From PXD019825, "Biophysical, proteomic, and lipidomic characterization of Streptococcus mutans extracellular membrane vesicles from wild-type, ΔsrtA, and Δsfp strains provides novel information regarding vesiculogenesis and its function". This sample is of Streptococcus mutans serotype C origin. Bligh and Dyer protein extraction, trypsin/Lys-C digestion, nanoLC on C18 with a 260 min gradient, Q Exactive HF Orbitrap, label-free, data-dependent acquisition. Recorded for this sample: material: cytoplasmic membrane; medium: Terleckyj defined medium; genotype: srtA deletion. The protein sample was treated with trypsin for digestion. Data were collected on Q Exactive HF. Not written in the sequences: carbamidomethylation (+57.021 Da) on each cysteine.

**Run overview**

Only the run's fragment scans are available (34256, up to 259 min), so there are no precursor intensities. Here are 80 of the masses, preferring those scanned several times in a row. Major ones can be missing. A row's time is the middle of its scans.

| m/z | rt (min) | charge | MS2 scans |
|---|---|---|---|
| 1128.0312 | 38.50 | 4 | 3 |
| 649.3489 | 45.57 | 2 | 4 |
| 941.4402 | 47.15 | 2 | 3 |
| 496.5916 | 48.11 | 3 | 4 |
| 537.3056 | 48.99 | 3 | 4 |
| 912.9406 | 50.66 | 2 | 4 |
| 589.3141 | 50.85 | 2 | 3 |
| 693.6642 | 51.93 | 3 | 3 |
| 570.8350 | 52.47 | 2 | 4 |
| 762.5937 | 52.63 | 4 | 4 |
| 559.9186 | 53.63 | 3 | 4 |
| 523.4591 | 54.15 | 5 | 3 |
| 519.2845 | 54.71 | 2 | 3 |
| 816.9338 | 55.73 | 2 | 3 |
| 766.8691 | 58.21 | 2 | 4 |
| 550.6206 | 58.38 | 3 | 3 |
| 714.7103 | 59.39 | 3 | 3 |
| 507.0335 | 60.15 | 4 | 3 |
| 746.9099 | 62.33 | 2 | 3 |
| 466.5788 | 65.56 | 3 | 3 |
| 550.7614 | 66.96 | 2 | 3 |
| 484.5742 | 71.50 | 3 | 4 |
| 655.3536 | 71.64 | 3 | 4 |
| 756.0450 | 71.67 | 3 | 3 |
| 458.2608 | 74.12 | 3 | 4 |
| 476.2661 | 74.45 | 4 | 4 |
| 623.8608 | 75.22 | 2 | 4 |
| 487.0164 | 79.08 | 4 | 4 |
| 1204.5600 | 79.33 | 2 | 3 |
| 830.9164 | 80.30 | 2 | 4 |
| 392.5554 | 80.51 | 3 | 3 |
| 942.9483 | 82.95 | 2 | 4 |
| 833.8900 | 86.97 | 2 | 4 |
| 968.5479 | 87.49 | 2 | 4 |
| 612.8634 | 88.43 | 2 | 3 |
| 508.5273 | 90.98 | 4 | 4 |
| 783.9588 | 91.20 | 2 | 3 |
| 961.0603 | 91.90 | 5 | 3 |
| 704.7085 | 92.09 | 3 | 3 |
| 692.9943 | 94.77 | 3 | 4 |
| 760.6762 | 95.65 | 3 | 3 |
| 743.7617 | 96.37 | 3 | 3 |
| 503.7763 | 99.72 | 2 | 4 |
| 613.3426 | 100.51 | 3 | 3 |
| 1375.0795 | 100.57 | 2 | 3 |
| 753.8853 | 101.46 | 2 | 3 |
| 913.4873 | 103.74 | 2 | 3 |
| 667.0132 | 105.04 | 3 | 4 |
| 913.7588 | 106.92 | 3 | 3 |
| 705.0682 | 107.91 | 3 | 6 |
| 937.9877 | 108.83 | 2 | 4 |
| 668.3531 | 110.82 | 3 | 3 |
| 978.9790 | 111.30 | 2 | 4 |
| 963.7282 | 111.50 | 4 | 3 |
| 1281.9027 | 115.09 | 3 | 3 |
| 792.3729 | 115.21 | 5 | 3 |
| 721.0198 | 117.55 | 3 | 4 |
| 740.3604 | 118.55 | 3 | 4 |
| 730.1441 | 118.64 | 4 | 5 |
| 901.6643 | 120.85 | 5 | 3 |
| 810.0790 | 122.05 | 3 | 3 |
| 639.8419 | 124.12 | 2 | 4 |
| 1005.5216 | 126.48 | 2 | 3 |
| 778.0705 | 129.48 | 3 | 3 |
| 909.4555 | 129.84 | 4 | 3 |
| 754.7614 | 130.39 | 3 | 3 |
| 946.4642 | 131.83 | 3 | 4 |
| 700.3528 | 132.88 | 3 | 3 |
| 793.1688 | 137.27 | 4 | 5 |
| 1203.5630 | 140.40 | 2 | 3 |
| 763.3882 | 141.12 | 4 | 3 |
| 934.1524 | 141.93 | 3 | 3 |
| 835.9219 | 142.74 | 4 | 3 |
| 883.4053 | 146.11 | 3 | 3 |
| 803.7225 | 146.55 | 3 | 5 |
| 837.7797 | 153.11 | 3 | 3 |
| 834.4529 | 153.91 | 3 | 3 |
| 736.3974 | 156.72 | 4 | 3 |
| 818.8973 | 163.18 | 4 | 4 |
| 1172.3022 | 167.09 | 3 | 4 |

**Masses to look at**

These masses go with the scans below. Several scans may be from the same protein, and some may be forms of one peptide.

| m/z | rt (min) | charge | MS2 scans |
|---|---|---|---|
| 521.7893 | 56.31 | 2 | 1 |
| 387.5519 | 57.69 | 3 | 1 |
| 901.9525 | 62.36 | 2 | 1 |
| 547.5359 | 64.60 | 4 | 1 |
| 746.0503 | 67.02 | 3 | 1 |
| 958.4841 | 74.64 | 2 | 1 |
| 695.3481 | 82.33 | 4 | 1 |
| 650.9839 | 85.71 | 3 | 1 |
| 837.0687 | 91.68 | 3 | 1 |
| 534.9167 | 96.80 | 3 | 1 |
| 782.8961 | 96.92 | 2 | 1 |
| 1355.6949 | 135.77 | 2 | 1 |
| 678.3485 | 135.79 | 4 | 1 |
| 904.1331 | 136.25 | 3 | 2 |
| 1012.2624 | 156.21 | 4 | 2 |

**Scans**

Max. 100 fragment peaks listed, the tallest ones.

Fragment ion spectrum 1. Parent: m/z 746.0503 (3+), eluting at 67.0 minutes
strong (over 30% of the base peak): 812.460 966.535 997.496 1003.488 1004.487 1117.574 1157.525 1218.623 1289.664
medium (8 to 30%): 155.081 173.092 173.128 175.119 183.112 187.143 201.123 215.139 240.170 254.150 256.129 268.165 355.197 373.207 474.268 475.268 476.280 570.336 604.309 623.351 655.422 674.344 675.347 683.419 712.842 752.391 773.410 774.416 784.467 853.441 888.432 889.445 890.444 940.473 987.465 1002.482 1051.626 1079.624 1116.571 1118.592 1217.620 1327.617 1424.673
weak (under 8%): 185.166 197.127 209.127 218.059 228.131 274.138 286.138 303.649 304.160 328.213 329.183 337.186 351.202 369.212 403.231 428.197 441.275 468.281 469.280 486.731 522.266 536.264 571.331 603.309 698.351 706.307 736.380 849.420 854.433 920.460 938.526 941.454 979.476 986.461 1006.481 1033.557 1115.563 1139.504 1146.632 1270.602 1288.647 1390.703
Matched peaks:
175.119 y1
476.280 y4
623.351 y5
752.391 y6
853.441 y7
940.473 y8
997.496 y9
1157.525 y10
1270.602 y11
1327.617 y12
1424.673 y13
712.842 y13(2+)
941.454 y17(2+)
570.336 b5
683.419 b6
812.460 b7
966.535 b9
1079.624 b10
979.476 y9-H2O
1139.504 y10-H2O
655.422 a6
784.467 a7
1051.626 a10
268.165 internal PGL
329.183 internal TNI
428.197 internal PGLC
Proposed sequence: VRVTNIEPGLCGSTEFSTIR (confidence 0.99)

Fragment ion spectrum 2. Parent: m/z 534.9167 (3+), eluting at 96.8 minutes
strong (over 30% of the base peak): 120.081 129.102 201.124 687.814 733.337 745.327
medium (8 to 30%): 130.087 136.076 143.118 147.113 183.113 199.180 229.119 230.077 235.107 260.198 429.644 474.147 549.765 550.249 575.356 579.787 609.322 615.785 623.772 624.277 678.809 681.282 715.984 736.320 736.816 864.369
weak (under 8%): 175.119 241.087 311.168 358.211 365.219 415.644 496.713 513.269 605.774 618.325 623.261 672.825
Matched peaks:
147.113 y1
365.219 y3
183.113 y3(2+)
575.356 y5
549.765 y10(2+)
687.814 y12(2+)
745.327 y13(2+)
229.119 b2
129.102 y1-H2O
130.087 y1-NH3
605.774 y11-NH3(2+)
678.809 y12-H2O(2+)
736.320 y13-H2O(2+)
736.816 y13-NH3(2+)
201.124 a2
358.211 internal PLF
120.081 imm. F
Proposed sequence: LDFEEGEVAPLFAK and a calcium ion in place of two protons (+37.947 Da), position not fixed by the fragments (confidence 0.40)

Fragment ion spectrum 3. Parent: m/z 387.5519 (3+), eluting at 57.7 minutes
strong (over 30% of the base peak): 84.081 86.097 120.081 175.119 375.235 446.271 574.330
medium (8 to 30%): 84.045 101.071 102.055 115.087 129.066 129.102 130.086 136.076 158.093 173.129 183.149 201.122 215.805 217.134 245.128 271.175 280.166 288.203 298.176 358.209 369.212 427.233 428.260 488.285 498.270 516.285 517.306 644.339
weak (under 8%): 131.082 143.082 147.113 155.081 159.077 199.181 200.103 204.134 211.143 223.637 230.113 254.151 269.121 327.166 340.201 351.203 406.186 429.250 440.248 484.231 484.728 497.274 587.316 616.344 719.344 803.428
Matched peaks:
175.119 y1
517.306 y4
644.339 b6
158.093 y1-NH3
587.316 y5-NH3
616.344 a6
84.081 imm. K-NH3
Proposed sequence: TTRPTSDKVR (confidence 0.30)

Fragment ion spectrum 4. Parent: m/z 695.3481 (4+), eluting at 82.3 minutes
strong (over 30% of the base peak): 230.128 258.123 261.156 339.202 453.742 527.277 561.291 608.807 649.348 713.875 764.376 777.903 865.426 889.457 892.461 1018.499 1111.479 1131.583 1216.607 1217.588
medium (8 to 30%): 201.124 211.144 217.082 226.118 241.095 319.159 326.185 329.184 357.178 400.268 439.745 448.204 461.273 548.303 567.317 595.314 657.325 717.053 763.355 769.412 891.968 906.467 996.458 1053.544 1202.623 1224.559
Matched peaks:
261.156 y2
461.273 y4
548.303 y5
649.348 y6
764.376 y7
865.426 y8
996.458 y9
1111.479 y10
1224.559 y11
769.412 b7
906.467 b8
453.742 b8(2+)
1053.544 b9
527.277 b9(2+)
1216.607 b10
608.807 b10(2+)
657.325 b11(2+)
713.875 b12(2+)
777.903 b13(2+)
891.968 b15(2+)
889.457 b8-NH3
201.124 internal SI
211.144 internal PL
217.082 internal TD
339.202 internal PLQ
357.178 internal QLD
Proposed sequence: LREALGEHFYPLQLDMTDTSSINK (confidence 0.99)

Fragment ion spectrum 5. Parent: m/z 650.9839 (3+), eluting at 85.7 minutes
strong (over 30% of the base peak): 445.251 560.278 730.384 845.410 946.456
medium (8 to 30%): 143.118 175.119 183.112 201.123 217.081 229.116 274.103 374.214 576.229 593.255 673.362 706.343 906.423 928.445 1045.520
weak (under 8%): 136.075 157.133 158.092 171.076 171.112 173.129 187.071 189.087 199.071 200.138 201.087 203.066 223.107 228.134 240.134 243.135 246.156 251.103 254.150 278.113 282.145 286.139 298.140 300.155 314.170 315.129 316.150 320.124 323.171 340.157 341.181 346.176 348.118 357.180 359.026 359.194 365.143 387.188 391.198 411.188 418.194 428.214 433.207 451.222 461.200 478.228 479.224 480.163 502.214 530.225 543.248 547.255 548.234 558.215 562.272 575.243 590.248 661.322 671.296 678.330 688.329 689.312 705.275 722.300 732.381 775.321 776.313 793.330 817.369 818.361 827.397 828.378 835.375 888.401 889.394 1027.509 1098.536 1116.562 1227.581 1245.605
Matched peaks:
175.119 y1
246.156 y2
374.214 y3
445.251 y4
560.278 y5
673.362 y6
730.384 y7
845.410 y8
946.456 y9
1045.520 y10
1116.562 y11
1245.605 y12
229.116 b2
316.150 b3
593.255 b5
706.343 b6
835.375 b7
906.423 b8
158.092 y1-NH3
543.248 y5-NH3
357.180 y7-NH3(2+)
827.397 y8-H2O
828.378 y8-NH3
928.445 y9-H2O
1027.509 y10-H2O
298.140 b3-H2O
461.200 b4-H2O
575.243 b5-H2O
576.229 b5-NH3
688.329 b6-H2O
689.312 b6-NH3
817.369 b7-H2O
818.361 b7-NH3
888.401 b8-H2O
889.394 b8-NH3
201.123 a2
143.118 internal AV-CO
171.112 internal AV
187.071 internal DA
189.087 internal TD-CO
199.071 internal TD-H2O
200.138 internal NI-CO
201.087 internal EA
203.066 internal DS
217.081 internal TD
223.107 internal SY-CO
228.134 internal NI
243.135 internal IE
251.103 internal SY
274.103 internal TDG
278.113 internal YN
282.145 internal EAV-H2O
286.139 internal DGI
300.155 internal EAV
314.170 internal IEA
315.129 internal DAQ
365.143 internal SYN
387.188 internal AVTD
391.198 internal YNI
428.214 internal NIEA
478.228 internal SYNI
136.075 imm. Y
Proposed sequence: LDSYNIEAVTDGIDAQAR (confidence 0.99)

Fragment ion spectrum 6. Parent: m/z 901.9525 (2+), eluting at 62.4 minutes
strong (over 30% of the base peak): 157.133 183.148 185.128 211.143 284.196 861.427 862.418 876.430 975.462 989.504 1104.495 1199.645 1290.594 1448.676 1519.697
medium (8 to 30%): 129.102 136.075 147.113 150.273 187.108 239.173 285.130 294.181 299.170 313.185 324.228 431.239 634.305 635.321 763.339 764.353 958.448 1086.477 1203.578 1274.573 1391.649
Matched peaks:
147.113 y1
294.181 y2
431.239 y3
635.321 y5
861.427 y7
975.462 y8
1104.495 y9
1203.578 y10
1290.594 y11
1391.649 y12
1448.676 y13
1519.697 y14
185.128 b2
284.196 b3
129.102 y1-H2O
958.448 y8-NH3
157.133 a2
187.108 internal SV
Proposed sequence: ALVAGTSVENPEGFHFK (confidence 0.90)

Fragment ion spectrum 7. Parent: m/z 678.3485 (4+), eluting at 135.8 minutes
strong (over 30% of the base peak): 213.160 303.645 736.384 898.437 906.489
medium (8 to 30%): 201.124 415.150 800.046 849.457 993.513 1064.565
Matched peaks:
736.384 y6
849.457 y7
906.489 y8
993.513 y9
1064.565 y10
213.160 b2
Proposed sequence: VLVSVENVDTDTIFNASGLDFDVLK (confidence 0.90)

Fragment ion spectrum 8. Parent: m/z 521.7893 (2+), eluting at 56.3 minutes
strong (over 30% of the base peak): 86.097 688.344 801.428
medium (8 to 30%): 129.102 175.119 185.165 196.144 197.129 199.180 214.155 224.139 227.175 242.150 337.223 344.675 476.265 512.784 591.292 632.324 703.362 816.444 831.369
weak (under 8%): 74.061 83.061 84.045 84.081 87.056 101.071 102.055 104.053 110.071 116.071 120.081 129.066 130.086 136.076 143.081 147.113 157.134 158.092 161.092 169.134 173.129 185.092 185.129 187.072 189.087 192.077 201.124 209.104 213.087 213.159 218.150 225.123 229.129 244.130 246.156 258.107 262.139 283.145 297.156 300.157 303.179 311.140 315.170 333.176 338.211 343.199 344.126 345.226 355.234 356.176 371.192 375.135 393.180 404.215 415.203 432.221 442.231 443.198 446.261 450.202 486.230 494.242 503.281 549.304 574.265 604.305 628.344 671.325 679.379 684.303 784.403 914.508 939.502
Matched peaks:
175.119 y1
246.156 y2
345.226 y3
476.265 y4
591.292 y5
688.344 y6
344.675 y6(2+)
801.428 y7
914.508 y8
242.150 b2
355.234 b3
158.092 y1-NH3
229.129 y2-NH3
574.265 y5-NH3
784.403 y7-NH3
224.139 b2-H2O
225.123 b2-NH3
337.223 b3-H2O
338.211 b3-NH3
549.304 b5-H2O
101.071 a1
214.155 a2
512.784 prec-H2O(2+)
185.092 internal PD-CO
213.087 internal PD
344.126 internal PDM
443.198 internal PDMV
84.045 imm. Q-NH3
86.097 imm. L/I
104.053 imm. M
Proposed sequence: QILPDMVAR (confidence 0.99)
Probable second peptide in the scan: LLIAGELADK, charge 2, m/z 521.81; its peaks: y1 147.113, b2 227.175, y2 262.139, y3 333.176, y4 446.261, y6 632.324, y7 703.362, y8 816.444

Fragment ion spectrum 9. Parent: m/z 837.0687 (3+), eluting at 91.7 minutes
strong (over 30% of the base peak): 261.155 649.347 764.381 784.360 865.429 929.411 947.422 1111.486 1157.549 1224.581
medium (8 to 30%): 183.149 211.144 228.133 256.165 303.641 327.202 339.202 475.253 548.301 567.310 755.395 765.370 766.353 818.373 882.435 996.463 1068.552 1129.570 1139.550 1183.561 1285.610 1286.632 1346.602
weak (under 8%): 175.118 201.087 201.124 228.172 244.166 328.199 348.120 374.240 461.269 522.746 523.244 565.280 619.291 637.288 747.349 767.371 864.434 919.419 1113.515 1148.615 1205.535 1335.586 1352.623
Against scan 4, this peptide measures about 269.18 Da lighter. Recurring here: that scan's y4, y5, y6, y7, y8, y9, y10 and y11. Shifted by that mass, divided by the ion's charge: scan 4's b8 to 637.288 (b6 here), b9 to 784.360 (b7 here), b10 to 947.422 (b8 here), b11(2+) to 522.746 (b9(2+) here).
Matched peaks:
261.155 y2
374.240 y3
461.269 y4
548.301 y5
649.347 y6
764.381 y7
865.429 y8
996.463 y9
1111.486 y10
1224.581 y11
1352.623 y12
201.087 b2
637.288 b6
784.360 b7
947.422 b8
522.746 b9(2+)
1157.549 b10
1285.610 b11
747.349 y7-NH3
1335.586 y12-NH3
619.291 b6-H2O
766.353 b7-H2O
929.411 b8-H2O
1139.550 b10-H2O
1129.570 a10
183.149 internal PL-CO
201.124 internal SI
211.144 internal PL
228.133 internal IN
339.202 internal PLQ
348.120 internal DMT
567.310 internal PLQLD
523.244 b9(2+) isotope
Proposed sequence: EALGEHFYPLQLDMTDTSSINK (confidence 0.99)

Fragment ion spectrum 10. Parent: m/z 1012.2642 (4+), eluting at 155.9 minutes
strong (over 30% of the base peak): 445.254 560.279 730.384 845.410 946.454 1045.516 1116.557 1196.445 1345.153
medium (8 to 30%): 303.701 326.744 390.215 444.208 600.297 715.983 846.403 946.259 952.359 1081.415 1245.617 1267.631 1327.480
Against scan 5, the neutral mass is about 2095.10 Da heavier. Recurring here: that scan's y4, y5, y7, y8, y9, y10, y11 and y12.
Matched peaks:
445.254 y4
560.279 y5
730.384 y7
845.410 y8
946.454 y9
1045.516 y10
1116.557 y11
1245.617 y12
444.208 b5
1267.631 b35(3+)
Proposed sequence: GSVEAIFNAVDKFFNQTVKLDSYNIEAVTDGIDAQAR (confidence 0.90)

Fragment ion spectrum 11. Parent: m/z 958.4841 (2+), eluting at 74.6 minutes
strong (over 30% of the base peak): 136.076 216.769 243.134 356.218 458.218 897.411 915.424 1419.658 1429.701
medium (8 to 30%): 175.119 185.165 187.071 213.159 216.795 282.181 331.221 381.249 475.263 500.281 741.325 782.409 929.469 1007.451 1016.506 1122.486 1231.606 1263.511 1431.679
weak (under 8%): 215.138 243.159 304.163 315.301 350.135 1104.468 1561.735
Matched peaks:
175.119 y1
304.163 y2
500.281 y4
782.409 y7
929.469 y8
1016.506 y9
1231.606 y11
1429.701 y13
243.134 b2
356.218 b3
215.138 a2
Proposed sequence: IEIMPTSQSFGPQPVER (confidence 0.99)
Probable second peptide in the scan: VISVVPSIDTGVCDAQTR, charge 2, m/z 958.99; its peaks: b2 213.159, y4 475.263, y9 1007.451, y10 1122.486, y13 1419.658

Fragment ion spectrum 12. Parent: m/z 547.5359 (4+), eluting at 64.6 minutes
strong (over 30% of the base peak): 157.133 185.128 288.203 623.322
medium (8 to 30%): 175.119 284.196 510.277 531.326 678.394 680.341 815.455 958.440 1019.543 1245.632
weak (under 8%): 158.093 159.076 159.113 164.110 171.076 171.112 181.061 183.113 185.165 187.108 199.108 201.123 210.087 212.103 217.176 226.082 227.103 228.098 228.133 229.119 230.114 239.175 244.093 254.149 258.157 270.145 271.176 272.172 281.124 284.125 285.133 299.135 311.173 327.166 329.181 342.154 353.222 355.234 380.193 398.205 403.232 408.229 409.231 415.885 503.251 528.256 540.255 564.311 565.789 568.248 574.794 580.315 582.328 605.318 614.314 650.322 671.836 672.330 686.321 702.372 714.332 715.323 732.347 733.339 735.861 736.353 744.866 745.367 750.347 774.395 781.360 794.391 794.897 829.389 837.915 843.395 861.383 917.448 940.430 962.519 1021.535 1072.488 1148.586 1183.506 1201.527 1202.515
Relative to scan 6, the neutral mass is about 384.22 Da heavier. Recurring here: scan 6's b2 and b3. Moved by the same mass: scan 6's y1 to 531.326 (y4 here), y2 to 678.394 (y5 here), y3 to 815.455 (y6 here), y5 to 1019.543 (y8 here), y7 to 1245.632 (y10 here).
Matched peaks:
175.119 y1
288.203 y2
403.232 y3
531.326 y4
678.394 y5
815.455 y6
408.229 y6(2+)
962.519 y7
1019.543 y8
510.277 y8(2+)
1148.586 y9
574.794 y9(2+)
1245.632 y10
623.322 y10(2+)
415.885 y10(3+)
680.341 y11(2+)
744.866 y12(2+)
794.391 y13(2+)
837.915 y14(2+)
185.128 b2
284.196 b3
355.234 b4
158.093 y1-NH3
271.176 y2-NH3
565.789 y9-H2O(2+)
614.314 y10-H2O(2+)
671.836 y11-NH3(2+)
735.861 y12-H2O(2+)
736.353 y12-NH3(2+)
582.328 b7-H2O
1021.535 b11-H2O
157.133 a2
159.076 internal GT
159.113 internal SV-CO
171.112 internal VA
187.108 internal SV
199.108 internal PE-CO
201.123 internal VE-CO
212.103 internal NP
226.082 internal EN-H2O
227.103 internal PE
228.133 internal VAG
229.119 internal VE
230.114 internal AGT
244.093 internal EN
284.125 internal PEG
285.133 internal FH
329.181 internal VAGT
342.154 internal GFH
528.256 internal HFKD
568.248 internal PEGFH
715.323 internal PEGFHF
745.367 y12(2+) isotope
794.897 y13(2+) isotope
Proposed sequence: ALVAGTSVENPEGFHFKDLR (confidence 0.99)

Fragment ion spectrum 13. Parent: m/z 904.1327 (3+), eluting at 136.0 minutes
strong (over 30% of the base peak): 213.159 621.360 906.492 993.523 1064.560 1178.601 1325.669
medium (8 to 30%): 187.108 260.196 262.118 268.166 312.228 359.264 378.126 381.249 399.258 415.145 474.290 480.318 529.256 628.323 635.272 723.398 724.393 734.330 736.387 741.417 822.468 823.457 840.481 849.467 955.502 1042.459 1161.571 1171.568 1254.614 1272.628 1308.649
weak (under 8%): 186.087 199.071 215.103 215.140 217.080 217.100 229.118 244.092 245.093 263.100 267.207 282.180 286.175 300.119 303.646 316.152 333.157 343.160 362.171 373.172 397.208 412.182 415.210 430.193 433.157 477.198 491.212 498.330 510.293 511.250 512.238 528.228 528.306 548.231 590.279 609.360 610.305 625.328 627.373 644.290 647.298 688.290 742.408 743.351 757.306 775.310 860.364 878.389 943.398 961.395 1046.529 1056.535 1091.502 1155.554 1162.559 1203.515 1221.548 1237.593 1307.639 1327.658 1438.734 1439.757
The same neutral mass as scan 7, at another charge and at about the same time. Recurring here: scan 7's b2, y6, y7, y8, y9 and y10.
Matched peaks:
260.196 y2
359.264 y3
474.290 y4
621.360 y5
736.387 y6
849.467 y7
906.492 y8
993.523 y9
1064.560 y10
1178.601 y11
1325.669 y12
213.159 b2
312.228 b3
399.258 b4
498.330 b5
627.373 b6
741.417 b7
840.481 b8
955.502 b9
1272.628 b12
1161.571 y11-NH3
1308.649 y12-NH3
381.249 b4-H2O
480.318 b5-H2O
609.360 b6-H2O
723.398 b7-H2O
724.393 b7-NH3
822.468 b8-H2O
823.457 b8-NH3
1254.614 b12-H2O
186.087 internal NA
187.108 internal VS
199.071 internal DT-H2O
215.103 internal VD
215.140 internal TI
217.080 internal DT
229.118 internal VE
244.092 internal EN
262.118 internal FN
263.100 internal DF
268.166 internal VSV-H2O
286.175 internal VSV
316.152 internal SVE
333.157 internal FNA
343.160 internal VEN
362.171 internal FDV
373.172 internal SGLD
378.126 internal DFD
430.193 internal SVEN
433.157 internal DTDT
477.198 internal DFDV
491.212 internal LDFD
Proposed sequence: VLVSVENVDTDTIFNASGLDFDVLK (confidence 0.99)

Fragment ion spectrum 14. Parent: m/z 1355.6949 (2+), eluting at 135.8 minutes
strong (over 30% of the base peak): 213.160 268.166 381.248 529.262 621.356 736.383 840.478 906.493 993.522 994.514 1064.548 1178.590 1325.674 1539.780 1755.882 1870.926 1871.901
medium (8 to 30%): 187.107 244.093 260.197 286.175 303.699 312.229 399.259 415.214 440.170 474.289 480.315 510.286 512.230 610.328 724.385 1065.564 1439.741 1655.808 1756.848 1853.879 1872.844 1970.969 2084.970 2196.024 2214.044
Same neutral mass as scan 13, in a different charge state and at about the same time. Shared peaks include that scan's y4, y5, y6, y8, y9, y10, y11 and y12.
Matched peaks:
260.197 y2
474.289 y4
621.356 y5
736.383 y6
906.493 y8
993.522 y9
1064.548 y10
1178.590 y11
1325.674 y12
1539.780 y14
1755.882 y16
1870.926 y17
213.160 b2
312.229 b3
399.259 b4
840.478 b8
1853.879 y17-NH3
2196.024 y20-NH3
381.248 b4-H2O
480.315 b5-H2O
724.385 b7-NH3
187.107 internal VS
244.093 internal EN
268.166 internal VSV-H2O
286.175 internal VSV
Proposed sequence: VLVSVENVDTDTIFNASGLDFDVLK (confidence 0.99)

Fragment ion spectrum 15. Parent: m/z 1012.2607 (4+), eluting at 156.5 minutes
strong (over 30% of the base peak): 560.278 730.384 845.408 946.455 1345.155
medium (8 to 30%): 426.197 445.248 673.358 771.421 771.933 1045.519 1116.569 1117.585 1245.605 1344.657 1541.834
The same precursor as scan 10. Recurring here: that scan's y4, y5, y7, y8, y9, y10, y11 and y12.
Matched peaks:
445.248 y4
560.278 y5
673.358 y6
730.384 y7
845.408 y8
946.455 y9
1045.519 y10
1116.569 y11
1245.605 y12
1344.657 b24(2+)
426.197 b5-H2O
1345.155 b24(2+) isotope
Proposed sequence: GSVEAIFNAVDKFFNQTVKLDSYNIEAVTDGIDAQAR (confidence 0.90)

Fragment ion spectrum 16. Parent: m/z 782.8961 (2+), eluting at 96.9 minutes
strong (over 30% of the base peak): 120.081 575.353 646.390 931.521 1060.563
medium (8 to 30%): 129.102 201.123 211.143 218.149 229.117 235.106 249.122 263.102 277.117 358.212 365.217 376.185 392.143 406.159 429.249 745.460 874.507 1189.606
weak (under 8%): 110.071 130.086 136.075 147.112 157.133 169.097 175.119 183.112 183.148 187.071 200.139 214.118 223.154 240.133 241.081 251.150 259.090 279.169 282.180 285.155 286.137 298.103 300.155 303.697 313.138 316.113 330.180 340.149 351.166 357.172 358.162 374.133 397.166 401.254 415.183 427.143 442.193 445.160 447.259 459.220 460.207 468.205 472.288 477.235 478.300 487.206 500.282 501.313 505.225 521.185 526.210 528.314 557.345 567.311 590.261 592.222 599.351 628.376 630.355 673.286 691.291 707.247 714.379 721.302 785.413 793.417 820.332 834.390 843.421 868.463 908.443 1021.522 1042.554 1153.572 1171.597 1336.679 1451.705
Matched peaks:
147.112 y1
218.149 y2
365.217 y3
478.300 y4
575.353 y5
646.390 y6
745.460 y7
874.507 y8
931.521 y9
1060.563 y10
1189.606 y11
1336.679 y12
1451.705 y13
229.117 b2
376.185 b3
505.225 b4
691.291 b6
820.332 b7
129.102 y1-H2O
130.086 y1-NH3
200.139 y2-H2O
1042.554 y10-H2O
1171.597 y11-H2O
673.286 b6-H2O
201.123 a2
477.235 a4
169.097 internal AP
183.148 internal PL-CO
187.071 internal EG
211.143 internal PL
235.106 internal DF-CO
241.081 internal EE-H2O
249.122 internal FE-CO
259.090 internal EE
263.102 internal DF
277.117 internal FE
282.180 internal APL
286.137 internal GEV
298.103 internal EEG-H2O
300.155 internal EVA
316.113 internal EEG
358.212 internal PLF
374.133 internal DFE-H2O
392.143 internal DFE
406.159 internal FEE
415.183 internal EGEV
429.249 internal APLF
521.185 internal DFEE
120.081 imm. F
Proposed sequence: LDFEEGEVAPLFAK (confidence 0.99)

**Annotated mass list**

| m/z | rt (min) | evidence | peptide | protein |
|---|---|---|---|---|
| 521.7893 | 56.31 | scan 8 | QILPDMVAR | Oxidoreductase, short-chain dehydrogenase/reductase (Q8DUA3) |
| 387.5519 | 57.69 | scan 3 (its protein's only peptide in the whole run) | TTRPTSDKVR (only a guess) | rsmD, if the peptide is right (rests on one peptide) |
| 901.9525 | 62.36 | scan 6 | ALVAGTSVENPEGFHFK | leuA |
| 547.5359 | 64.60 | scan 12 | ALVAGTSVENPEGFHFKDLR | leuA |
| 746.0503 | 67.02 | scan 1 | VRVTNIEPGLCGSTEFSTIR | Oxidoreductase, short-chain dehydrogenase/reductase (Q8DUA3) |
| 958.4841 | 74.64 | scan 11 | IEIMPTSQSFGPQPVER | Oxidoreductase, short-chain dehydrogenase/reductase (Q8DUA3) |
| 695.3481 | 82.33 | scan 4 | LREALGEHFYPLQLDMTDTSSINK | Oxidoreductase, short-chain dehydrogenase/reductase (Q8DUA3) |
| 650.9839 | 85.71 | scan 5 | LDSYNIEAVTDGIDAQAR | leuA |
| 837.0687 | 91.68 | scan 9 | EALGEHFYPLQLDMTDTSSINK | Oxidoreductase, short-chain dehydrogenase/reductase (Q8DUA3) |
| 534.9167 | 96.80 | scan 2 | LDFEEGEVAPLFAK with a calcium ion in place of two protons (+37.947 Da) (unlocalised) (only a guess) | leuA, if the peptide is right |
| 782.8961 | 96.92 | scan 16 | LDFEEGEVAPLFAK | leuA |
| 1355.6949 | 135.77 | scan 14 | VLVSVENVDTDTIFNASGLDFDVLK | leuA |
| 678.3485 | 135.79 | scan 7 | VLVSVENVDTDTIFNASGLDFDVLK | leuA |
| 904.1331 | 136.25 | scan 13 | VLVSVENVDTDTIFNASGLDFDVLK | leuA |
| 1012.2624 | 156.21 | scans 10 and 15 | GSVEAIFNAVDKFFNQTVKLDSYNIEAVTDGIDAQAR | leuA |

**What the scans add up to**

- Scans 1, 4, 8, 9 and 11: 5 peptides of Oxidoreductase, short-chain dehydrogenase/reductase (SMU_1040c, Q8DUA3). These scans cover residues 42-65, 118-126, 172-191 and 233-249 of its 251 residues.
- Scans 5, 6, 7, 10, 12, 13, 14, 15 and 16: 6 peptides of 2-isopropylmalate synthase (leuA, A0AAX1K392). These scans cover residues 345-358, 376-395 and 426-487 of its 521 residues. Scan 2 may belong here too.